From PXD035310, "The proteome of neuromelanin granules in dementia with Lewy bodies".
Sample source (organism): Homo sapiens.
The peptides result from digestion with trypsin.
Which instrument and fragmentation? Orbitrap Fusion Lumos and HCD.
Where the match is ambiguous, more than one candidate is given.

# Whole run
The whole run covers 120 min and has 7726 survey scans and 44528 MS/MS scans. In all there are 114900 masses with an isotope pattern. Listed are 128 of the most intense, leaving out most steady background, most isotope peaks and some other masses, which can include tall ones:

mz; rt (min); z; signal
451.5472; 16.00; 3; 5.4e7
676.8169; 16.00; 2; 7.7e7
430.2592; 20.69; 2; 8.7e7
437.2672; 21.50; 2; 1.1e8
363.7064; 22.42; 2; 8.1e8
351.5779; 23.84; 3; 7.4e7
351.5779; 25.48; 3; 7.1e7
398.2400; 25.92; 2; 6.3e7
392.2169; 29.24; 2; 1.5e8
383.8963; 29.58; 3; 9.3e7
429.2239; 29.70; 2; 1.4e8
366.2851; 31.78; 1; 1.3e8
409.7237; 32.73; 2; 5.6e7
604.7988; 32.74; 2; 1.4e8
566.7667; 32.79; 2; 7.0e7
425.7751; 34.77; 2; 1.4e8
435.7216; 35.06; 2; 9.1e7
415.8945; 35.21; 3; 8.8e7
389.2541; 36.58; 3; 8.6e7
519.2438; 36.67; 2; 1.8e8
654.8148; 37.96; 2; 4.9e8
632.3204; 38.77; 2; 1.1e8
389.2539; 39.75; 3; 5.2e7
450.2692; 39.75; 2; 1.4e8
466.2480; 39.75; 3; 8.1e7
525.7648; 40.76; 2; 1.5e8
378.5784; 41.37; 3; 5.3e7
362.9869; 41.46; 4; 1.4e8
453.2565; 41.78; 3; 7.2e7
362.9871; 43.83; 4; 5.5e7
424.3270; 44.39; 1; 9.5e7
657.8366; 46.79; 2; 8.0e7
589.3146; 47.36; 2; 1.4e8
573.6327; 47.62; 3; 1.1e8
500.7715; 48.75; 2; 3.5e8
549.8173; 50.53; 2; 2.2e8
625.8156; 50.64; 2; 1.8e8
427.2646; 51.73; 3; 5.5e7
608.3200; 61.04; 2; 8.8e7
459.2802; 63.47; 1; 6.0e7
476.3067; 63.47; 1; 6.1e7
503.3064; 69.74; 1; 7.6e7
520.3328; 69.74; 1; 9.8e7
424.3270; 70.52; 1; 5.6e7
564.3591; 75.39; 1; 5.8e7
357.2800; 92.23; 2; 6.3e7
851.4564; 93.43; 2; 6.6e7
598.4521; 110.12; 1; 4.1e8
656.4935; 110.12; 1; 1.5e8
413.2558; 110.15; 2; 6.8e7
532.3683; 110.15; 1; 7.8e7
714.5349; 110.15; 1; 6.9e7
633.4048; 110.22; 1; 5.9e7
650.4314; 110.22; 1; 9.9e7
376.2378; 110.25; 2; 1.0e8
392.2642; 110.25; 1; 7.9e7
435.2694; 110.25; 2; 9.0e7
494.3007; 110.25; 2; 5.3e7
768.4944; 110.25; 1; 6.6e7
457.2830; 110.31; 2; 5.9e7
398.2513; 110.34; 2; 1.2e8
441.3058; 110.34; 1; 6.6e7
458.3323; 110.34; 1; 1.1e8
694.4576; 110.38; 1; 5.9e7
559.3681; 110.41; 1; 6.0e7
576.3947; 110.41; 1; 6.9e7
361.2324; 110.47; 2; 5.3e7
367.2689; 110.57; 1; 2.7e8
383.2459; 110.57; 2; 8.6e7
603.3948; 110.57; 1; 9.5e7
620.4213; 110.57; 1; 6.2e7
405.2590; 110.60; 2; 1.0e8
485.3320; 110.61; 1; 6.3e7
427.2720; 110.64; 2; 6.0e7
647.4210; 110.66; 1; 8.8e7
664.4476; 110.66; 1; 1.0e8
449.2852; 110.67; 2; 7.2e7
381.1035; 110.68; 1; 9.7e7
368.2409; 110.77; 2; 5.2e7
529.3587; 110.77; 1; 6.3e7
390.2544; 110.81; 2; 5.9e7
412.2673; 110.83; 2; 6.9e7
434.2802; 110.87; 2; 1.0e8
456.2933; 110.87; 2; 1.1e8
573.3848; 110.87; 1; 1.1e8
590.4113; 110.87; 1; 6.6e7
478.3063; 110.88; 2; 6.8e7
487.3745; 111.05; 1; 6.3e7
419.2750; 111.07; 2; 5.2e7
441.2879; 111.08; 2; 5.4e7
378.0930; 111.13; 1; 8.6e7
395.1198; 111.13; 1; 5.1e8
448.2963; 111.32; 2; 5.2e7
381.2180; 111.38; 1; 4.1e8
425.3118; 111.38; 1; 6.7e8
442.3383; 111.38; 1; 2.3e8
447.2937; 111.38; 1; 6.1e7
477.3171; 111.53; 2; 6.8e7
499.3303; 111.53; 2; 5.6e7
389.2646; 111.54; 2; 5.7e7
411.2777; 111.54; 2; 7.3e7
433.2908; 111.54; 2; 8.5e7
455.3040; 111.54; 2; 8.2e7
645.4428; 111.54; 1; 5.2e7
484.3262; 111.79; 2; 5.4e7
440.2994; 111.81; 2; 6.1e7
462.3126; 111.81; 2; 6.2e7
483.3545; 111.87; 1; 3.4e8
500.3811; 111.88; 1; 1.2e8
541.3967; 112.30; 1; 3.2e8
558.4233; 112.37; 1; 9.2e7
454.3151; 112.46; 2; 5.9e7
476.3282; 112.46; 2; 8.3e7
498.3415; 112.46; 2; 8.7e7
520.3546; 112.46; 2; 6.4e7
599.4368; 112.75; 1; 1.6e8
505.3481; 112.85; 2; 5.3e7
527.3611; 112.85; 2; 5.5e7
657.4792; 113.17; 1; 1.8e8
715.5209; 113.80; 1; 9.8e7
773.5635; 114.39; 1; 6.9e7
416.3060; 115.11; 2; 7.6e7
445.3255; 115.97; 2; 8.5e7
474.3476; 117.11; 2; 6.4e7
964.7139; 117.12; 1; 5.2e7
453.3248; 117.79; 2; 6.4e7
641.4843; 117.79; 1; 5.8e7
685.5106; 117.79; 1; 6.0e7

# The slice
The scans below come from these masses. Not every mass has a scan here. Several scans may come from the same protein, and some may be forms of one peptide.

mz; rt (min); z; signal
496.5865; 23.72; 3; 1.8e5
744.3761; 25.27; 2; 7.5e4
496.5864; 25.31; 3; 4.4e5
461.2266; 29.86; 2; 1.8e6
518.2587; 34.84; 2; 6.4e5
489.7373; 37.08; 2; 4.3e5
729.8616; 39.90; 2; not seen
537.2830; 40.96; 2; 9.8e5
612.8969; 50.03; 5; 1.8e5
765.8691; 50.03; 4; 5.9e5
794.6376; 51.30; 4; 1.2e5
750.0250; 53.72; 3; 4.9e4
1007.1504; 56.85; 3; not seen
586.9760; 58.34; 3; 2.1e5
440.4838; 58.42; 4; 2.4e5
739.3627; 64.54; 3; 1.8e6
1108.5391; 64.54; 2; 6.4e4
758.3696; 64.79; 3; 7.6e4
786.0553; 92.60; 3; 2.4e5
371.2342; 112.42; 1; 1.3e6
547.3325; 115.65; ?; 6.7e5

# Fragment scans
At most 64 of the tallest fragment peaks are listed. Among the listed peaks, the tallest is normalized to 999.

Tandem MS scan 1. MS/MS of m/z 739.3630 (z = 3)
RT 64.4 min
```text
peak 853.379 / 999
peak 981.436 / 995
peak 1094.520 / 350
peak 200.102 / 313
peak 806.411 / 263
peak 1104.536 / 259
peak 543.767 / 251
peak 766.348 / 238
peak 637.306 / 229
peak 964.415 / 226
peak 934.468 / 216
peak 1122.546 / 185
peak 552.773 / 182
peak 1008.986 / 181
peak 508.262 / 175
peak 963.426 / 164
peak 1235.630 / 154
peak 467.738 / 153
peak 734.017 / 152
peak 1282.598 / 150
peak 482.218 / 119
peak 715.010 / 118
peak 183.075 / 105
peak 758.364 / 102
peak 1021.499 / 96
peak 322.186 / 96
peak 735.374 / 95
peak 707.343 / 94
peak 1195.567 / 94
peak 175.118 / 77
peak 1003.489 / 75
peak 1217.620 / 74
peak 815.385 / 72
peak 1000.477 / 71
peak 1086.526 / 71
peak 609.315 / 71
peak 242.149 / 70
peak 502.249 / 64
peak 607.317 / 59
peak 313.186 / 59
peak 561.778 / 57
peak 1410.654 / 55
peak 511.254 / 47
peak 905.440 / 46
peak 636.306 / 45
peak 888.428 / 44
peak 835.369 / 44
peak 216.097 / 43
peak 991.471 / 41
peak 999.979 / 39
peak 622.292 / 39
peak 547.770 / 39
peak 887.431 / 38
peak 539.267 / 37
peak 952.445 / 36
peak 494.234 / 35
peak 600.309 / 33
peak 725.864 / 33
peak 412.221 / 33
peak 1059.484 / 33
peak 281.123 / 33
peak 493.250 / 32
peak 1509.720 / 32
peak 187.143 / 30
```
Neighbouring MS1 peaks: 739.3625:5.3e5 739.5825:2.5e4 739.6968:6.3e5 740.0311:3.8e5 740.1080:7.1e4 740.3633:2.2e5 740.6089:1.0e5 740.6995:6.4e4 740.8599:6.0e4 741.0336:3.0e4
Peak labels: 175.118 is y_1, 183.075 is b_2-NH3, 200.102 is b_2, 216.097 is int. QS, 242.149 is int. QL, 313.186 is b_3, 322.186 is y_2, 467.738 is b_9++, 482.218 is b_5-NH3, 502.249 is b_10-H2O++, 508.262 is y_3, 511.254 is b_10++, 552.773 is b_11-H2O++, 561.778 is b_11++, 609.315 is b_12-H2O++, 636.306 is b_6, 637.306 is y_4, 707.343 is b_7, 725.864 is b_14++, 766.348 is y_5, 806.411 is b_8, 835.369 is y_6-H2O, 853.379 is y_6, 934.468 is b_9, 952.445 is y_16++, 963.426 is y_7-H2O, 964.415 is y_7-NH3, 981.436 is y_7, 999.979 is y_17-H2O++, 1000.477 is y_17-NH3++, 1003.489 is b_10-H2O, 1008.986 is y_17++, 1021.499 is b_10, 1094.520 is y_8, 1104.536 is b_11-H2O, 1122.546 is b_11, 1195.567 is y_9, 1217.620 is b_12-H2O, 1235.630 is b_12, 1282.598 is y_10, 1410.654 is y_11, 1509.720 is y_12
Potential peptides:
1. AQLEGHAVQSTLQSEEWFR | 0.99

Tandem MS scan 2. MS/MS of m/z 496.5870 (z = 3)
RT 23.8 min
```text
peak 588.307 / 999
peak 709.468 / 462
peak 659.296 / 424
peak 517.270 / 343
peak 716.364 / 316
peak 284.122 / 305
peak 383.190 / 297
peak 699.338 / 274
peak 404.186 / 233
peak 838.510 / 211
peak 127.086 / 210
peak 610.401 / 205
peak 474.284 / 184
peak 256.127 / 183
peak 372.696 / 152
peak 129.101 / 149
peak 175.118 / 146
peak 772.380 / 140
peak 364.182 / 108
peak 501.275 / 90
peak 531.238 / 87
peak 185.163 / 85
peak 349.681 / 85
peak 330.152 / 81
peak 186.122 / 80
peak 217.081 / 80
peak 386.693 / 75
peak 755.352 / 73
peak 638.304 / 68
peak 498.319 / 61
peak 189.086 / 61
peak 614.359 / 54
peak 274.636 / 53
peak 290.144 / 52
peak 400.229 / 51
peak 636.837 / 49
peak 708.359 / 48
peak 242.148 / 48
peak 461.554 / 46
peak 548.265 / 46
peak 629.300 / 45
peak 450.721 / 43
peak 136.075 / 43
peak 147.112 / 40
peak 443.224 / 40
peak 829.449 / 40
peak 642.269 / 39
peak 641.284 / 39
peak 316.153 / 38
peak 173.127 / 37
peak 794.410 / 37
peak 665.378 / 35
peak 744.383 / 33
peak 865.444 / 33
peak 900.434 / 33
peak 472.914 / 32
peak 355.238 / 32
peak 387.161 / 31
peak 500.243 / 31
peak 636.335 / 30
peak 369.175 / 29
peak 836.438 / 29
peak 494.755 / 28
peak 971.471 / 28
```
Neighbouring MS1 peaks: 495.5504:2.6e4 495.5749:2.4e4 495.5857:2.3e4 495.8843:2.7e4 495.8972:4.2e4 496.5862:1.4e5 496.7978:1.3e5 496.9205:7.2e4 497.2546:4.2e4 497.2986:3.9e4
Peak labels: 175.118 is y_1, 189.086 is a_2, 217.081 is b_2, 242.148 is int. QL, 290.144 is y_2, 330.152 is b_5++, 349.681 is y_6-H2O++, 386.693 is b_6++, 387.161 is y_3-NH3, 404.186 is y_3, 443.224 is int. K(cam)EQ, 450.721 is b_7++, 500.243 is y_4-NH3, 517.270 is y_4, 531.238 is b_4, 588.307 is y_5, 636.335 is y_10++, 641.284 is b_5-H2O, 642.269 is b_5-NH3, 659.296 is b_5, 699.338 is y_6-NH3, 716.364 is y_6, 744.383 is a_6, 755.352 is b_6-NH3, 772.380 is b_6, 829.449 is y_7, 900.434 is b_7, 971.471 is b_8
Potential peptides:
1. SEK(cam)EQLQALNDR | 0.40
2. SEKE(cam)QLQALNDR | 0.30
3. other | 0.30

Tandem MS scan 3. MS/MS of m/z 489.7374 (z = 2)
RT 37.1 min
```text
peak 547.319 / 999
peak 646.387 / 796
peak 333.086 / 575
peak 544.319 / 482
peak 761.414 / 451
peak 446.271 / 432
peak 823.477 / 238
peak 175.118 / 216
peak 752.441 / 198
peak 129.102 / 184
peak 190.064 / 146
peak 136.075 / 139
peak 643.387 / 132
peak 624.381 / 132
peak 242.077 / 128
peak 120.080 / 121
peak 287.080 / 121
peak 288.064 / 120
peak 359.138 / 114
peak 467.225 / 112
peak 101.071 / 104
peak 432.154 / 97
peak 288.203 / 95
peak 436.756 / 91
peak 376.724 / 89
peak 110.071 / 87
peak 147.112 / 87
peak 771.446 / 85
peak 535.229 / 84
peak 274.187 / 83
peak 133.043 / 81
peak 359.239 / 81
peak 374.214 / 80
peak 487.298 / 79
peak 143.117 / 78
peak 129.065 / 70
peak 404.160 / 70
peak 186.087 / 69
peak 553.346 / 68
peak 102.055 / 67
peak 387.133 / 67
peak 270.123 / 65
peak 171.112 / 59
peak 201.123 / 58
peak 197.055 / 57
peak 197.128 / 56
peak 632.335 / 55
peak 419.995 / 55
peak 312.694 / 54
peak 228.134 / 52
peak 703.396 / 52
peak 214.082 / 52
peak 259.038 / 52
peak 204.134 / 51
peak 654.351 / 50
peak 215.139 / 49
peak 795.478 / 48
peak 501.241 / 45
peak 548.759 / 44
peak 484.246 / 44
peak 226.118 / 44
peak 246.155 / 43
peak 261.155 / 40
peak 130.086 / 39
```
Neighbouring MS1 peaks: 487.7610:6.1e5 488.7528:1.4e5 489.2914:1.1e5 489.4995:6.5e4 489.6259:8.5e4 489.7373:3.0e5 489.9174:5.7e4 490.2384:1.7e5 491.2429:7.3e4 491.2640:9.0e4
Peak labels: 133.043 is immonium C(cam), 175.118 is y_1, 190.064 is a_1, 201.123 is int. VT, 288.203 is y_2, 333.086 is b_2, 359.239 is y_3, 404.160 is a_3, 432.154 is b_3, 446.271 is y_4, 547.319 is y_5, 646.387 is y_6, 761.414 is y_7
Potential peptides:
1. (cam)-C(cam)DVTSALR | 0.90

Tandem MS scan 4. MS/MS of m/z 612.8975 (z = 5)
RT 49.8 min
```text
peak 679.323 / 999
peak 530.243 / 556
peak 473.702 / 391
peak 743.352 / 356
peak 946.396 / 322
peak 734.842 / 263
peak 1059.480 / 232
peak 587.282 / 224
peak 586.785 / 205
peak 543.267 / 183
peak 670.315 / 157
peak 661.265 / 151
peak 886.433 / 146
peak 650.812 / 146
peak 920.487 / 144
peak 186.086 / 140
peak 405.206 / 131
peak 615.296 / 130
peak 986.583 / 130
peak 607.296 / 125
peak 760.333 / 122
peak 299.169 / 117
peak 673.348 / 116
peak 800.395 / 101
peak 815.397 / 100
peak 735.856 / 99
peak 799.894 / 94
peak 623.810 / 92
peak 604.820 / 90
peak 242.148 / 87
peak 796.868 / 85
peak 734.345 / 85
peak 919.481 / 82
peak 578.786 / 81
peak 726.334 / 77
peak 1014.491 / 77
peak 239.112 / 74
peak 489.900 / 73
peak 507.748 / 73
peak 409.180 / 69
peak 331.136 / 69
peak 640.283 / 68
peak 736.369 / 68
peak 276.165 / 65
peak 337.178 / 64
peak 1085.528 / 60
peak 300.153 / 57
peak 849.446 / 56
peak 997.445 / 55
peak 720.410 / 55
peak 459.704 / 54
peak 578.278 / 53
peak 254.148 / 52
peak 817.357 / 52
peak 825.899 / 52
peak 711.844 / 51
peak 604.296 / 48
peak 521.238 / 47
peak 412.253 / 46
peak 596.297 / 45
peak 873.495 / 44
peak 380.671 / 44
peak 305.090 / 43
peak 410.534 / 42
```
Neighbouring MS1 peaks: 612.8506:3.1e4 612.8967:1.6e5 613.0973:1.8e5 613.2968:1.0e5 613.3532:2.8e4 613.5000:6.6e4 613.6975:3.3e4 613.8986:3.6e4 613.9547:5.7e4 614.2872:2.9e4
Peak labels: none
Potential peptides: no peptide assigned

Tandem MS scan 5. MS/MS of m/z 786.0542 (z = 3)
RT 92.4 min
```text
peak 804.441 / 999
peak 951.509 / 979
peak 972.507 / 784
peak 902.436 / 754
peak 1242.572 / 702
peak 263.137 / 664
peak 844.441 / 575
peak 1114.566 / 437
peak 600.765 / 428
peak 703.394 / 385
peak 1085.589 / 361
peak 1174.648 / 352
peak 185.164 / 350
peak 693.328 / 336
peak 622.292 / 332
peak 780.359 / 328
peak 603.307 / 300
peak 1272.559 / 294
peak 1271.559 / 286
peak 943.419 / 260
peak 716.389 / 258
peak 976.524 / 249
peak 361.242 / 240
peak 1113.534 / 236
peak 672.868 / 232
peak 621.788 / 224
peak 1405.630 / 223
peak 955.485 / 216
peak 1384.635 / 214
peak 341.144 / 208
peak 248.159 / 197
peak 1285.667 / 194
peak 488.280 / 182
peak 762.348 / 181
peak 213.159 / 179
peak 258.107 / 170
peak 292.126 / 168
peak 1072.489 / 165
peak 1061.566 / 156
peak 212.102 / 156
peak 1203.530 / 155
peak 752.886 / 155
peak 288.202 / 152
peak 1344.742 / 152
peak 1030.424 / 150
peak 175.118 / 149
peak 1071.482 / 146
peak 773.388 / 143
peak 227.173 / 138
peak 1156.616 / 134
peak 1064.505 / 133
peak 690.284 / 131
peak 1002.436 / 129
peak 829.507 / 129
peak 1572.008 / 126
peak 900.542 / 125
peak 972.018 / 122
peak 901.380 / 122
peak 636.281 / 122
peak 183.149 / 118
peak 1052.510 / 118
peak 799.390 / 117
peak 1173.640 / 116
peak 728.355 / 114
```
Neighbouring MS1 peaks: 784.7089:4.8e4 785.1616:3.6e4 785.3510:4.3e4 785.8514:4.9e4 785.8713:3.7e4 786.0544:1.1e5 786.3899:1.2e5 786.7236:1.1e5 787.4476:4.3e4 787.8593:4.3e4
Peak labels: 175.118 is y_1, 288.202 is y_2, 488.280 is y_4, 600.765 is b_10++, 603.307 is y_5, 622.292 is b_5, 636.281 is b_11++, 693.328 is b_6, 716.389 is y_6, 762.348 is b_7-H2O, 780.359 is b_7, 844.441 is y_7, 943.419 is b_8, 955.485 is y_8-NH3, 972.507 is y_8, 1071.482 is b_9, 1072.489 is b_9 isotope, 1085.589 is y_9, 1156.616 is y_10, 1271.559 is b_11, 1272.559 is b_11 isotope, 1285.667 is y_11, 1384.635 is b_12
Potential peptides:
1. H(cam)QADIASYQEAIQQLDAELR | 0.40
2. (cam)-HQADIASYQEAIQQLDAELR | 0.15
3. HQAD(cam)IASYQEAIQQLDAELR | 0.10
4. other | 0.35

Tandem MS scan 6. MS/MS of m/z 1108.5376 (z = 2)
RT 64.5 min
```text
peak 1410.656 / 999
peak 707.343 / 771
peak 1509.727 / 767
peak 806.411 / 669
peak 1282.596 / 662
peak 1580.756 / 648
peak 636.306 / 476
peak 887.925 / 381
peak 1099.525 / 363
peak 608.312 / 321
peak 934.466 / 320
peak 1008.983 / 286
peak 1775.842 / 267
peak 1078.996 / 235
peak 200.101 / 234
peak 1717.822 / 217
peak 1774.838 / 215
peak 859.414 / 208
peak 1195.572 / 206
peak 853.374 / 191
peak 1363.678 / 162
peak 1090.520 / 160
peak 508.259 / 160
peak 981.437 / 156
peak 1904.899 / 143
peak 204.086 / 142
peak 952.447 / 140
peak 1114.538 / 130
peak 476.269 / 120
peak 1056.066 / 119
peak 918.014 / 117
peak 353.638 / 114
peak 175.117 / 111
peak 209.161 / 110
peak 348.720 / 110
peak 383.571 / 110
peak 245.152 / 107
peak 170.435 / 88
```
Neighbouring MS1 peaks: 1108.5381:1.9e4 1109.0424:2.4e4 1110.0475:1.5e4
Same neutral mass as scan 1, at another charge and at about the same time. The peaks in common include scan 1's y_6, y_7, y_9, y_10, y_11, y_12, y_16++ and y_17++.
Peak labels: 175.117 is y_1, 200.101 is b_2, 508.259 is y_3, 608.312 is a_6, 636.306 is b_6, 707.343 is b_7, 806.411 is b_8, 853.374 is y_6, 859.414 is y_14++, 887.925 is y_15++, 934.466 is b_9, 952.447 is y_16++, 981.437 is y_7, 1008.983 is y_17++, 1099.525 is parent-H2O++, 1195.572 is y_9, 1282.596 is y_10, 1363.678 is b_13, 1410.656 is y_11, 1509.727 is y_12, 1580.756 is y_13, 1717.822 is y_14, 1774.838 is y_15, 1775.842 is y_15 isotope
Potential peptides:
1. AQLEGHAVQSTLQSEEWFR | 0.99

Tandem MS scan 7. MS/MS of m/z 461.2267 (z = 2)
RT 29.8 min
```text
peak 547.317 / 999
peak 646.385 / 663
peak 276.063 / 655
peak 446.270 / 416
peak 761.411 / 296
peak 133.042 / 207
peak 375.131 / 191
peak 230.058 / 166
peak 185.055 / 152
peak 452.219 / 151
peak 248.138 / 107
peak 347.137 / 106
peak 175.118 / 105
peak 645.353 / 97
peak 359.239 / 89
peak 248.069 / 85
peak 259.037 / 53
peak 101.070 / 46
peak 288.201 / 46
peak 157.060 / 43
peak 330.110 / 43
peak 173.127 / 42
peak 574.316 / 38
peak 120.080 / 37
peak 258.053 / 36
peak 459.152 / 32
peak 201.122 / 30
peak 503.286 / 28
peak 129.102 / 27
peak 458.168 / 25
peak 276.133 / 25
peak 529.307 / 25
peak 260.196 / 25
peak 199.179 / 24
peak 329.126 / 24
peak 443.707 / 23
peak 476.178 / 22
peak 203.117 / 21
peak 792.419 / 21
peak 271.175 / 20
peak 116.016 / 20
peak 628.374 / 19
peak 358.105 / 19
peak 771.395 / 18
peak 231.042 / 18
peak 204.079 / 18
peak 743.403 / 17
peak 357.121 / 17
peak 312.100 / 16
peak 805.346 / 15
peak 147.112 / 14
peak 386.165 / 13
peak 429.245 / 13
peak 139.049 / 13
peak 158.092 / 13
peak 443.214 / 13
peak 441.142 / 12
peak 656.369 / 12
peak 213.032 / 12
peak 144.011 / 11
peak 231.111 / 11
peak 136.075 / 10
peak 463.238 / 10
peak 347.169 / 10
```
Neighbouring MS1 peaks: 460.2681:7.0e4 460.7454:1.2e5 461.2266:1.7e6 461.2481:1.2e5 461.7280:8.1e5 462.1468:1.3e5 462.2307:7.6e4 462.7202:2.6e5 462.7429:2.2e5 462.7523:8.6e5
Relative to scan 3, the neutral mass is about 57.02 Da lighter. The peaks in common include scan 3's y_1, y_2, y_3, y_4, y_5, y_6 and y_7. Moved by the same mass: scan 3's b_2 to 276.063, b_3 to 375.131.
Peak labels: 133.042 is a_1, 158.092 is y_1-NH3, 173.127 is int. VT-CO, 175.118 is y_1, 201.122 is int. VT, 248.069 is a_2, 258.053 is b_2-H2O, 271.175 is y_2-NH3, 276.063 is b_2, 288.201 is y_2, 347.137 is a_3, 357.121 is b_3-H2O, 359.239 is y_3, 375.131 is b_3, 429.245 is y_4-NH3, 446.270 is y_4, 452.219 is parent-H2O++, 458.168 is b_4-H2O, 476.178 is b_4, 529.307 is y_5-H2O, 547.317 is y_5, 628.374 is y_6-H2O, 646.385 is y_6, 743.403 is y_7-H2O, 761.411 is y_7
Potential peptides:
1. C(cam)DVTSALR | 0.99

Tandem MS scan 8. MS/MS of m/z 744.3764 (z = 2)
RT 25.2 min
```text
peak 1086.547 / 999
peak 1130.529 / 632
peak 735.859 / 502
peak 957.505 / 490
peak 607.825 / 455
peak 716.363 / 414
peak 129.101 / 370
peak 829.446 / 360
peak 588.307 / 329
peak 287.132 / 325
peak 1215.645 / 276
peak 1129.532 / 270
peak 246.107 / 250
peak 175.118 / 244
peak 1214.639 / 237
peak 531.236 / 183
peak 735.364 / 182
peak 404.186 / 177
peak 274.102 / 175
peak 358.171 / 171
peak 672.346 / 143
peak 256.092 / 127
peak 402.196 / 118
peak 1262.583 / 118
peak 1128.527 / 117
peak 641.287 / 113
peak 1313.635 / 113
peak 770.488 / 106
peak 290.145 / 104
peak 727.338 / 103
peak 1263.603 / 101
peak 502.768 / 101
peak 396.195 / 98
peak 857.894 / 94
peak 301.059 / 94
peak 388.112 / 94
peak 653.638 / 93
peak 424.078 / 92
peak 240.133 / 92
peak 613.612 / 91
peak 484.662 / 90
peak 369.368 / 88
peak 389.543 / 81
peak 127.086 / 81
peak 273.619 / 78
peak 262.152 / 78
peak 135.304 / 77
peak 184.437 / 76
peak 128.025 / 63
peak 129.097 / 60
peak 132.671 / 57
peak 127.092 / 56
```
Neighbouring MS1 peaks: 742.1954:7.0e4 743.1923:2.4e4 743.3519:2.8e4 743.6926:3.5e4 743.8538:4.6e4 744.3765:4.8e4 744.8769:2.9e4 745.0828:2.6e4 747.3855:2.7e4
Peak labels: 175.118 is y_1, 246.107 is a_2, 256.092 is b_2-H2O, 274.102 is b_2, 290.145 is y_2, 402.196 is b_3, 404.186 is y_3, 531.236 is b_4, 588.307 is y_5, 607.825 is y_10++, 641.287 is b_5-H2O, 672.346 is y_11++, 716.363 is y_6, 735.364 is parent-H2O++, 735.859 is parent-NH3++, 829.446 is y_7, 957.505 is y_8, 1086.547 is y_9, 1214.639 is y_10, 1215.645 is y_10 isotope, 1313.635 is b_11
Potential peptides:
1. (cam)-SEKEQLQALNDR | 0.85
2. other | 0.15

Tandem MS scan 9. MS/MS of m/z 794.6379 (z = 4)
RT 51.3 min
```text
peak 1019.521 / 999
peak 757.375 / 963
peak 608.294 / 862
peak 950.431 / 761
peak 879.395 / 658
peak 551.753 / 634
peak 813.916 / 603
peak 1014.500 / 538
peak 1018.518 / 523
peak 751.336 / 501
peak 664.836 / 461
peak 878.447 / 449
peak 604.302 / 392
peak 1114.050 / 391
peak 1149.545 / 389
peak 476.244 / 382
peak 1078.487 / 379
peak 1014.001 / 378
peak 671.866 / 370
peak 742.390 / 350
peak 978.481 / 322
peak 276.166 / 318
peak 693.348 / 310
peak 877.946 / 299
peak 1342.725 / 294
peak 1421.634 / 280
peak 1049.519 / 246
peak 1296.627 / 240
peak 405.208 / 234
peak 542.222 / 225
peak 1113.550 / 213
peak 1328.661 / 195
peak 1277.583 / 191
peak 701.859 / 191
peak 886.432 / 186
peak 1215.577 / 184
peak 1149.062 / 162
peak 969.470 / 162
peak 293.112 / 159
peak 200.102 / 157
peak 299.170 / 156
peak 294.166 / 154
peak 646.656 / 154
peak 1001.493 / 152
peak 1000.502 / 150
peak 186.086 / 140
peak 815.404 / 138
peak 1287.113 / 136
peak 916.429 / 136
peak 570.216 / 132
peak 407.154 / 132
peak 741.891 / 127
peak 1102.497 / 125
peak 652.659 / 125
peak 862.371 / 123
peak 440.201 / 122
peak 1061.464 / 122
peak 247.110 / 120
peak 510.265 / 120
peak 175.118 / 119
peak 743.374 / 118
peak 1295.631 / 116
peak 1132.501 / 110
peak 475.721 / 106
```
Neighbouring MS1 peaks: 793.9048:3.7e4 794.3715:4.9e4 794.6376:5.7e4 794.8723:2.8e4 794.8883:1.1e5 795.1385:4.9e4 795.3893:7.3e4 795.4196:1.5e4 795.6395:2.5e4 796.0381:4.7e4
Peak labels: 175.118 is y_1, 186.086 is int. GQ, 200.102 is int. AQ, 276.166 is y_2, 294.166 is b_2, 299.170 is int. LGQ, 405.208 is y_3, 440.201 is y_7++, 475.721 is y_8++, 476.244 is y_4, 551.753 is b_9++, 604.302 is y_5, 608.294 is b_10++, 652.659 is b_18+++, 664.836 is b_11++, 693.348 is b_12++, 751.336 is y_6, 757.375 is b_13++, 813.916 is b_14++, 862.371 is y_7-NH3, 877.946 is b_15++, 878.447 is b_15++ isotope, 879.395 is y_7, 886.432 is y_8-CH4SO, 916.429 is b_7, 950.431 is y_8, 969.470 is b_18-H2O++, 978.481 is b_18++, 1014.001 is b_19++, 1014.500 is b_19++ isotope, 1049.519 is b_20++, 1061.464 is y_9-NH3, 1078.487 is y_9, 1102.497 is b_9, 1113.550 is b_21++, 1114.050 is b_21++ isotope, 1132.501 is y_10-NH3, 1149.062 is b_22++, 1215.577 is b_10, 1277.583 is y_12, 1328.661 is b_11, 1421.634 is y_14
Potential peptides:
1. RHHQEEVGELLGQIQGSGAAQAQM(ox)QAETR | 0.99
Further peaks fit a co-eluting peptide: YEGGYPALTEVM(ox)NK (2+), giving 293.112 is b_2, 407.154 is b_4, 570.216 is b_5, 1018.518 is y_9, 1295.631 is y_12

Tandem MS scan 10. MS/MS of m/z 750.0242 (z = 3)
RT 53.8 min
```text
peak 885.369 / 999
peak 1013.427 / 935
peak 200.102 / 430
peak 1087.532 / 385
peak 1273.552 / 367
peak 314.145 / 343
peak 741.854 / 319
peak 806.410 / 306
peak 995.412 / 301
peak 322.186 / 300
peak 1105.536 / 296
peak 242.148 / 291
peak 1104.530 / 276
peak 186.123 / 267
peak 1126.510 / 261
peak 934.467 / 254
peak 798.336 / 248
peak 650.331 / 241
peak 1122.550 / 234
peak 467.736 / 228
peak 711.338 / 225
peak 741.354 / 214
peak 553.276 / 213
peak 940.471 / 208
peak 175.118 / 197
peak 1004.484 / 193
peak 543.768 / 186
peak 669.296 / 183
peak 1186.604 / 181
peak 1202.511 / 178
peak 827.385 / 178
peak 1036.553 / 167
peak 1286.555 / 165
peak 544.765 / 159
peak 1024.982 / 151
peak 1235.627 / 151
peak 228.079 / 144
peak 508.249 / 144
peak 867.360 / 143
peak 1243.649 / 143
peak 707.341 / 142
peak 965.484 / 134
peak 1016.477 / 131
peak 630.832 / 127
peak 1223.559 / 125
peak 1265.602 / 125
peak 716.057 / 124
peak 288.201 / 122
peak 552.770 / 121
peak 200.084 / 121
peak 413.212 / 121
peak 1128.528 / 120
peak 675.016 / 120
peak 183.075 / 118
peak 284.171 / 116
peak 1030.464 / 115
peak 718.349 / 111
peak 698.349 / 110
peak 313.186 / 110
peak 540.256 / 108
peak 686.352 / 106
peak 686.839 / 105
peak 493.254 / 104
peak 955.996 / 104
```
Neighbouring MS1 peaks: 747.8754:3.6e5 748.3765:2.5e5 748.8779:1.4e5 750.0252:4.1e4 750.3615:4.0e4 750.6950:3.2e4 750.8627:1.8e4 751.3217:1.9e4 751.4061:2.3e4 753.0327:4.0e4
Relative to scan 1, this peptide measures about 31.98 Da heavier. Shared peaks include scan 1's b_7, b_8, b_9, b_9++, b_11, b_12, y_1 and y_2. Shifted by that mass: scan 1's y_3 to 540.256, y_4 to 669.296, y_5 to 798.336, y_6 to 885.369, y_7 to 1013.427.
Peak labels: 175.118 is y_1, 183.075 is b_2-NH3, 200.102 is b_2, 242.148 is int. QL, 313.186 is b_3, 322.186 is y_2, 467.736 is b_9++, 540.256 is y_3, 552.770 is b_11-H2O++, 669.296 is y_4, 707.341 is b_7, 798.336 is y_5, 806.410 is b_8, 867.360 is y_6-H2O, 885.369 is y_6, 934.467 is b_9, 995.412 is y_7-H2O, 1004.484 is b_10-NH3, 1013.427 is y_7, 1016.477 is y_17-NH3++, 1024.982 is y_17++, 1104.530 is b_11-H2O, 1105.536 is b_11-H2O isotope, 1122.550 is b_11, 1126.510 is y_8, 1235.627 is b_12
Potential peptides:
1. AQLEGHAVQSTLQSEEW(diox)FR | 0.90

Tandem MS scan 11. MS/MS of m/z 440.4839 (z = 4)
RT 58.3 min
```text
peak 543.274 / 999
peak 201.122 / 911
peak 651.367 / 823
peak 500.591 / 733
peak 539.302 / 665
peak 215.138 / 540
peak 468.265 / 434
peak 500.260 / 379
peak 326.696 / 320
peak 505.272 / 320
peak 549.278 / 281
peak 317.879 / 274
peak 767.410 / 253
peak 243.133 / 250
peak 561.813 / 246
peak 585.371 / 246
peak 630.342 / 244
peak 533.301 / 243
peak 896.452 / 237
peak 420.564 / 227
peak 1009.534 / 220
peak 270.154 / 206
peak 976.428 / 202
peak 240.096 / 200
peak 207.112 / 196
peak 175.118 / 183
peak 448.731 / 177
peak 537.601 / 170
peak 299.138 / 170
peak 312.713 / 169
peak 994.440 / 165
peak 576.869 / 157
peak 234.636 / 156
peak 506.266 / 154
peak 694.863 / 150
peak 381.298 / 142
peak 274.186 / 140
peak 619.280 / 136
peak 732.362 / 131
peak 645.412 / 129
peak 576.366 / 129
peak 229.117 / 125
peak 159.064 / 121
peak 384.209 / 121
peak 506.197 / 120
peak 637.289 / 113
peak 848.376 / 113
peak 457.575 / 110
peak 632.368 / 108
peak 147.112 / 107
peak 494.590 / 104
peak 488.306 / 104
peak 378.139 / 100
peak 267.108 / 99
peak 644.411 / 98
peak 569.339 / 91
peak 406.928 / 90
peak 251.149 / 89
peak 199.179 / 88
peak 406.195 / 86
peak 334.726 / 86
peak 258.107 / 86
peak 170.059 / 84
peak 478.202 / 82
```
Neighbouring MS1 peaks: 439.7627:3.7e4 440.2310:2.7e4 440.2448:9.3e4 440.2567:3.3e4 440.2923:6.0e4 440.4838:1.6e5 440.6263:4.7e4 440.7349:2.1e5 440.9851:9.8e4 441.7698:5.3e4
Peak labels: 175.118 is y_1, 201.122 is int. DI-CO, 215.138 is a_2, 229.117 is int. DI, 234.636 is y_3++, 240.096 is int. EQ-H2O, 243.133 is b_2, 251.149 is int. HL, 258.107 is int. EQ, 267.108 is int. EH, 270.154 is y_4++, 274.186 is y_2, 326.696 is y_5++, 384.209 is y_6++, 420.564 is y_10+++, 448.731 is y_7++, 468.265 is y_3, 505.272 is y_8++, 506.266 is y_12+++, 539.302 is y_4, 549.278 is y_13+++, 561.813 is y_9++, 619.280 is b_5-H2O, 630.342 is y_10++, 637.289 is b_5, 694.863 is y_11++, 732.362 is b_6-H2O, 767.410 is y_6, 896.452 is y_7, 1009.534 is y_8
Potential peptides:
1. LEQEHLLEDIAH(cam)VR | 0.90

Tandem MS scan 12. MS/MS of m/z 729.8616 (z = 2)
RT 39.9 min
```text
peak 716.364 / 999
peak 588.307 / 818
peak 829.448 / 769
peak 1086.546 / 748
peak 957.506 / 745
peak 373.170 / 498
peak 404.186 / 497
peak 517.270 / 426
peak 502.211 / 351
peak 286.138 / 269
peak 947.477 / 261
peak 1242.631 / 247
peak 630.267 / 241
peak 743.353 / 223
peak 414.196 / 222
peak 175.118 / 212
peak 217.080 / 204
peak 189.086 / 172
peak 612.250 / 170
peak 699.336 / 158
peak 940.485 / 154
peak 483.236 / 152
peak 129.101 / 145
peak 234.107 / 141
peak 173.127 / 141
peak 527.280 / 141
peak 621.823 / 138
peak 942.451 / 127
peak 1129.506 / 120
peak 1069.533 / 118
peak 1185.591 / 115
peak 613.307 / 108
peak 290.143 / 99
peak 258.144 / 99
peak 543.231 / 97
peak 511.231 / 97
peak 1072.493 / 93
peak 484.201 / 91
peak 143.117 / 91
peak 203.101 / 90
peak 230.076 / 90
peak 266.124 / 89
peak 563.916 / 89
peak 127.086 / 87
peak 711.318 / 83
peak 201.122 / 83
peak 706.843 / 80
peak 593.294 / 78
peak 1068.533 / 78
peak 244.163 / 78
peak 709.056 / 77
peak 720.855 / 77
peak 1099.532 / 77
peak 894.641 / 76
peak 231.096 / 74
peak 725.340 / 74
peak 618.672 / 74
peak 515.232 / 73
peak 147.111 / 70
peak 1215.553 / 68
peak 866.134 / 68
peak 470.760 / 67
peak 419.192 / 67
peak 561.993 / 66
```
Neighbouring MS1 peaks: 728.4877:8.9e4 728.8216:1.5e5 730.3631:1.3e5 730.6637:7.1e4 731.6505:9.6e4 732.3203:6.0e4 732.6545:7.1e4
Compared with scan 8, the neutral mass is about 29.03 Da lighter. Shared peaks include that scan's y_1, y_2, y_3, y_5, y_6, y_7, y_8 and y_9. Moved by the same mass: that scan's b_3 to 373.170, b_4 to 502.211.
Peak labels: 175.118 is y_1, 189.086 is a_2, 217.080 is b_2, 230.076 is int. ND, 258.144 is int. EK(fo)-CO, 286.138 is int. EK(fo), 290.143 is y_2, 373.170 is b_3, 404.186 is y_3, 414.196 is int. K(fo)EQ, 484.201 is b_4-H2O, 502.211 is b_4, 517.270 is y_4, 527.280 is int. K(fo)EQL, 588.307 is y_5, 613.307 is y_10-NH3++, 621.823 is y_10++, 630.267 is b_5, 699.336 is y_6-NH3, 716.364 is y_6, 720.855 is parent-H2O++, 725.340 is b_6-H2O, 743.353 is b_6, 829.448 is y_7, 940.485 is y_8-NH3, 942.451 is b_8, 957.506 is y_8, 1068.533 is y_9-H2O, 1086.546 is y_9, 1242.631 is y_10
Potential peptides:
1. SEK(fo)EQLQALNDR | 0.90

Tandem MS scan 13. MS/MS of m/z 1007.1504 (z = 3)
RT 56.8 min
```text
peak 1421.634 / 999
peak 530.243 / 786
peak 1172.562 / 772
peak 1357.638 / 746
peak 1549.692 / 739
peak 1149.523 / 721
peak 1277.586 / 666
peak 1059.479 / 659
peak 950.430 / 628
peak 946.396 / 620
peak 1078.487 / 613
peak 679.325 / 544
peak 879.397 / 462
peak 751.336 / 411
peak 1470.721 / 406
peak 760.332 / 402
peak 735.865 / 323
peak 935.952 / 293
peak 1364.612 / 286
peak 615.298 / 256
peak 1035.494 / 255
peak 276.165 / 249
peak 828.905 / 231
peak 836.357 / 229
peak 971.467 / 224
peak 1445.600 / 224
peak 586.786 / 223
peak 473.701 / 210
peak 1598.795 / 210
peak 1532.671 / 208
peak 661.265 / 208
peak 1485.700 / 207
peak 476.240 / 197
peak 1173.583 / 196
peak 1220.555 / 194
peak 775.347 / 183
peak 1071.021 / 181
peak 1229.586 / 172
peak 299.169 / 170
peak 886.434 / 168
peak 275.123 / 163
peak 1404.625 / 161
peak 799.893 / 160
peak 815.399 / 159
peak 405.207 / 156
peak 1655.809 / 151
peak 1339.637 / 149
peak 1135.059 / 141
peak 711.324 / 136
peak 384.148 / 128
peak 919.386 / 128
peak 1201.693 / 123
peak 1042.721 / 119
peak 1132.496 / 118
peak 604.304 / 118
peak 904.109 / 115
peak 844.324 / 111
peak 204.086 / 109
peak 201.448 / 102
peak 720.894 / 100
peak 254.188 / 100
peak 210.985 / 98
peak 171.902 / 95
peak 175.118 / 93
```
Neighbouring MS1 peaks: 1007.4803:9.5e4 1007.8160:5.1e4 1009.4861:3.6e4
Relative to scan 9, this peptide measures about 156.09 Da lighter. Recurring here: scan 9's y_4, y_5, y_6, y_7, y_8, y_9, y_12 and y_14. Moved by the same mass, divided by the ion's charge: scan 9's b_7 to 760.332 (b_6 here), b_9 to 946.396 (b_8 here), b_9++ to 473.701 (b_8++ here), b_10 to 1059.479 (b_9 here), b_10++ to 530.243 (b_9++ here).
Peak labels: 175.118 is y_1, 275.123 is b_2, 276.165 is y_2, 299.169 is int. LGQ, 405.207 is y_3, 473.701 is b_8++, 476.240 is y_4, 530.243 is b_9++, 586.786 is b_10++, 604.304 is y_5, 615.298 is b_11++, 661.265 is b_5, 679.325 is b_12++, 711.324 is y_14++, 735.865 is b_13++, 751.336 is y_6, 760.332 is b_6, 775.347 is y_15++, 799.893 is b_14++, 815.399 is y_7-CH4SO, 879.397 is y_7, 886.434 is y_8-CH4SO, 935.952 is b_18++, 946.396 is b_8, 950.430 is y_8, 971.467 is b_19++, 1035.494 is b_20++, 1059.479 is b_9, 1071.021 is b_21++, 1078.487 is y_9, 1132.496 is y_10-NH3, 1135.059 is b_22++, 1149.523 is y_10, 1172.562 is b_10, 1220.555 is y_11, 1229.586 is b_11, 1277.586 is y_12, 1339.637 is b_12-H2O, 1357.638 is b_12, 1364.612 is y_13, 1404.625 is y_14-NH3, 1421.634 is y_14, 1470.721 is b_13, 1485.700 is y_15-CH4SO, 1532.671 is y_15-NH3, 1549.692 is y_15, 1598.795 is b_14, 1655.809 is b_15
Potential peptides:
1. HHQEEVGELLGQIQGSGAAQAQM(ox)QAETR | 0.99

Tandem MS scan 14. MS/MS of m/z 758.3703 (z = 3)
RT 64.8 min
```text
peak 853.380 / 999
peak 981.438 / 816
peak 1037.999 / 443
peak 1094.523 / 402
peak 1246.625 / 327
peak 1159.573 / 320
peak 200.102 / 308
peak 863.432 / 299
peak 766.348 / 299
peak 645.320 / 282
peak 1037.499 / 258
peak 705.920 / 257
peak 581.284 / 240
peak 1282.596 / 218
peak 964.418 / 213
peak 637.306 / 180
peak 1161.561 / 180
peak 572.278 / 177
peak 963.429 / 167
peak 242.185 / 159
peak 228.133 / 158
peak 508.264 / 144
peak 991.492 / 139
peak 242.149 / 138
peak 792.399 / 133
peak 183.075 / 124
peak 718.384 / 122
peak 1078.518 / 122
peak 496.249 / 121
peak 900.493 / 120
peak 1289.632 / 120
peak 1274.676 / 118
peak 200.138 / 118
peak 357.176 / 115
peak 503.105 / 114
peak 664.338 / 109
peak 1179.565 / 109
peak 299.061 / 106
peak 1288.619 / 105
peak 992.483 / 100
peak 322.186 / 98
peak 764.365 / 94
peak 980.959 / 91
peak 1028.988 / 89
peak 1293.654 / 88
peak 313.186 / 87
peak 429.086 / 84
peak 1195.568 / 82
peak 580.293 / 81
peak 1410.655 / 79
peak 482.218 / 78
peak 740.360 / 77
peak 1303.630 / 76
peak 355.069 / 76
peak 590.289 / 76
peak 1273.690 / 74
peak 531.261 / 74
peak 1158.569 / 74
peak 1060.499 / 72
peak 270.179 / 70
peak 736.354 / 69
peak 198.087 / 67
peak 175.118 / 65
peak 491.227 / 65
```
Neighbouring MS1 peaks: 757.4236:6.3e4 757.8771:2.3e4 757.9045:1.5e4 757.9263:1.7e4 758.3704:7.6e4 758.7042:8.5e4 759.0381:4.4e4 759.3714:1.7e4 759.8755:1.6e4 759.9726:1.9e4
Relative to scan 1, this peptide measures about 57.02 Da heavier. The peaks in common include scan 1's y_4, y_5, y_6, y_7, y_8, y_9, y_10 and y_11. Shifted by that mass, divided by the ion's charge: scan 1's b_7 to 764.365, b_8 to 863.432, b_9 to 991.492, b_9++ to 496.249, b_10 to 1078.518.
Peak labels: 175.118 is y_1, 183.075 is b_2-NH3, 200.102 is b_2, 200.138 is int. VQ-CO, 228.133 is int. VQ, 242.149 is int. QL, 313.186 is b_3, 322.186 is y_2, 482.218 is b_5-NH3, 491.227 is y_7++, 496.249 is b_9++, 508.264 is y_3, 581.284 is b_11-H2O++, 590.289 is b_11++, 637.306 is y_4, 764.365 is b_7, 766.348 is y_5, 853.380 is y_6, 863.432 is b_8, 963.429 is y_7-H2O, 964.418 is y_7-NH3, 980.959 is y_16++, 981.438 is y_7, 991.492 is b_9, 1028.988 is y_17-NH3++, 1037.499 is y_17++, 1037.999 is y_17++ isotope, 1078.518 is b_10, 1094.523 is y_8, 1161.561 is b_11-H2O, 1179.565 is b_11, 1195.568 is y_9, 1282.596 is y_10, 1410.655 is y_11
Potential peptides:
1. AQLEGH(cam)AVQSTLQSEEWFR | 0.60
2. AQLE(cam)GHAVQSTLQSEEWFR | 0.15
3. other | 0.25

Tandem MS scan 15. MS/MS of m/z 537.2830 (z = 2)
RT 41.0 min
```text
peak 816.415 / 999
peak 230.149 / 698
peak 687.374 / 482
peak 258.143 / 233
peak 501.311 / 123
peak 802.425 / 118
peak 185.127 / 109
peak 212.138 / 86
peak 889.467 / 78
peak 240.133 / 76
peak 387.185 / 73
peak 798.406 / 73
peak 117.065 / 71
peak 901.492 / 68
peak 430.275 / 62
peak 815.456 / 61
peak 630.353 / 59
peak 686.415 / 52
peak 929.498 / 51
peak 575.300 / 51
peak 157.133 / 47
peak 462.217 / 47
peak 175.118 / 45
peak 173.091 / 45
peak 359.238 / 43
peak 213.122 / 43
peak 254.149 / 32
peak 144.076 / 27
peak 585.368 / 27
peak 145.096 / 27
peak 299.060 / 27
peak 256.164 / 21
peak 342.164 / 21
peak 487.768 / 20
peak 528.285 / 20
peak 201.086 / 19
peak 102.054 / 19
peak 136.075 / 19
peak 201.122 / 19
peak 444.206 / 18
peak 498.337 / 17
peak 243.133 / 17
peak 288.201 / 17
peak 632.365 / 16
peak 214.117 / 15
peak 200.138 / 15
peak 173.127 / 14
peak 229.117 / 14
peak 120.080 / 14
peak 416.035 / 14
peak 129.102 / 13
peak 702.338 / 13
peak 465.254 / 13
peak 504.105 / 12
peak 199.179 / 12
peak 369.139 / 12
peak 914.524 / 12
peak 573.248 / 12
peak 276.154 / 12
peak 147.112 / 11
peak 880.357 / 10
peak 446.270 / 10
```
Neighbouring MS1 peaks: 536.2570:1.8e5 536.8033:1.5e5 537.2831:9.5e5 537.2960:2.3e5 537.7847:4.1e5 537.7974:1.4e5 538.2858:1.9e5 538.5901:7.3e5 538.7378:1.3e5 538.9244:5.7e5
Peak labels: 102.054 is immonium E, 117.065 is a_1, 157.133 is int. AL-CO, 173.091 is int. EA-CO, 175.118 is y_1, 185.127 is int. AL, 201.086 is int. EA, 214.117 is int. AAA, 230.149 is a_2, 240.133 is b_2-H2O, 243.133 is int. LE, 256.164 is int. AAL, 258.143 is b_2, 288.201 is y_2, 359.238 is y_3, 387.185 is b_3, 430.275 is y_4, 444.206 is b_4, 465.254 is y_9++, 501.311 is y_5, 573.248 is b_5, 630.353 is y_6, 687.374 is y_7, 798.406 is y_8-H2O, 816.415 is y_8, 929.498 is y_9
Potential peptides:
1. (cam)-SLEGEAAALR | 0.85
2. other | 0.15

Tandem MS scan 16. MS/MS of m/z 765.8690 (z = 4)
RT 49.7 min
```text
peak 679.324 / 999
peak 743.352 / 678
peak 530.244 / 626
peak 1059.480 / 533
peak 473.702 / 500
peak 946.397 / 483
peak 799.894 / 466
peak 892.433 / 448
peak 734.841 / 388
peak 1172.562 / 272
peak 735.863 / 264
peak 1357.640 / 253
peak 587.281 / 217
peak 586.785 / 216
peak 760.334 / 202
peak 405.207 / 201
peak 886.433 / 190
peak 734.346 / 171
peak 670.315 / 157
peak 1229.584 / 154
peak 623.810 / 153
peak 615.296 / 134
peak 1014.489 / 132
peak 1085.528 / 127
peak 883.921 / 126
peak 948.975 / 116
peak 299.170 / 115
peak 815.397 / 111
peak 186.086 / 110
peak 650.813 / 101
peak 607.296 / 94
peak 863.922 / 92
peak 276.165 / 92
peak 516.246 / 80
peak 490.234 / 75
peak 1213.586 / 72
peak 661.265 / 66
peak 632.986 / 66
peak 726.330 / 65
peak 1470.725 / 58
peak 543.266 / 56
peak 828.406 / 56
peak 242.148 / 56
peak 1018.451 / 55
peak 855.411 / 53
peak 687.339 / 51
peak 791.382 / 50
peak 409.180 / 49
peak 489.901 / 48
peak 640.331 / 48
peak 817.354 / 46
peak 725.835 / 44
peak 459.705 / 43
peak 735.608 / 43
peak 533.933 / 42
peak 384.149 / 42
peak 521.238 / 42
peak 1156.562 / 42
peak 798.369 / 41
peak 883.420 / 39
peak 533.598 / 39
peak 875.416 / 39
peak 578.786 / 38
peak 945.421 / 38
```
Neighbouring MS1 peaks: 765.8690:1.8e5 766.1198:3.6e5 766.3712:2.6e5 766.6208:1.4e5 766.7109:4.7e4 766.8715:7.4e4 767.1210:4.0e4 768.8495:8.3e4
Peak labels: none
Potential peptides: unknown

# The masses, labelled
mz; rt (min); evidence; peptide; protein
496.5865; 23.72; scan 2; SEK(cam)EQLQALNDR (only a guess); NEFH, if the peptide is right
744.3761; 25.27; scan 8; (cam)-SEKEQLQALNDR; NEFH
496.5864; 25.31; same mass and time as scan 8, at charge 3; (cam)-SEKEQLQALNDR; NEFH
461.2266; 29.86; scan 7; C(cam)DVTSALR; NEFH
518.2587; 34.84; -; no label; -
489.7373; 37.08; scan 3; (cam)-C(cam)DVTSALR; NEFH
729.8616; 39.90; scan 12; SEK(fo)EQLQALNDR; NEFH
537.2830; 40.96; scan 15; (cam)-SLEGEAAALR; NEFH
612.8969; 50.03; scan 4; no label; -
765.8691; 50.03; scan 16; no label; -
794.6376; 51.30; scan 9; RHHQEEVGELLGQIQGSGAAQAQM(ox)QAETR; NEFH
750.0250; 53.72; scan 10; AQLEGHAVQSTLQSEEW(diox)FR; NEFH
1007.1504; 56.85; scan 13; HHQEEVGELLGQIQGSGAAQAQM(ox)QAETR; NEFH
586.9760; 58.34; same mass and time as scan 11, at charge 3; LEQEHLLEDIAH(cam)VR; NEFH
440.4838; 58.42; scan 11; LEQEHLLEDIAH(cam)VR; NEFH
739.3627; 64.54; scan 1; AQLEGHAVQSTLQSEEWFR; NEFH
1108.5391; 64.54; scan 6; AQLEGHAVQSTLQSEEWFR; NEFH
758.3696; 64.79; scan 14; AQLEGH(cam)AVQSTLQSEEWFR (uncertain); NEFH, if the peptide is right
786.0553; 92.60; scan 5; H(cam)QADIASYQEAIQQLDAELR (only a guess); NEFH, if the peptide is right
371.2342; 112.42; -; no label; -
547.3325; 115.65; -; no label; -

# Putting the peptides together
- Scans 1, 3, 6, 7, 8, 9, 10, 11, 12, 13 and 15: 7 peptides of Neurofilament heavy polypeptide (NEFH, P12036). These scans cover residues 96-107, 124-133, 169-182, 232-260, 265-272 and 276-294 of its 1020 residues. Scans 2, 5 and 14 may belong here too.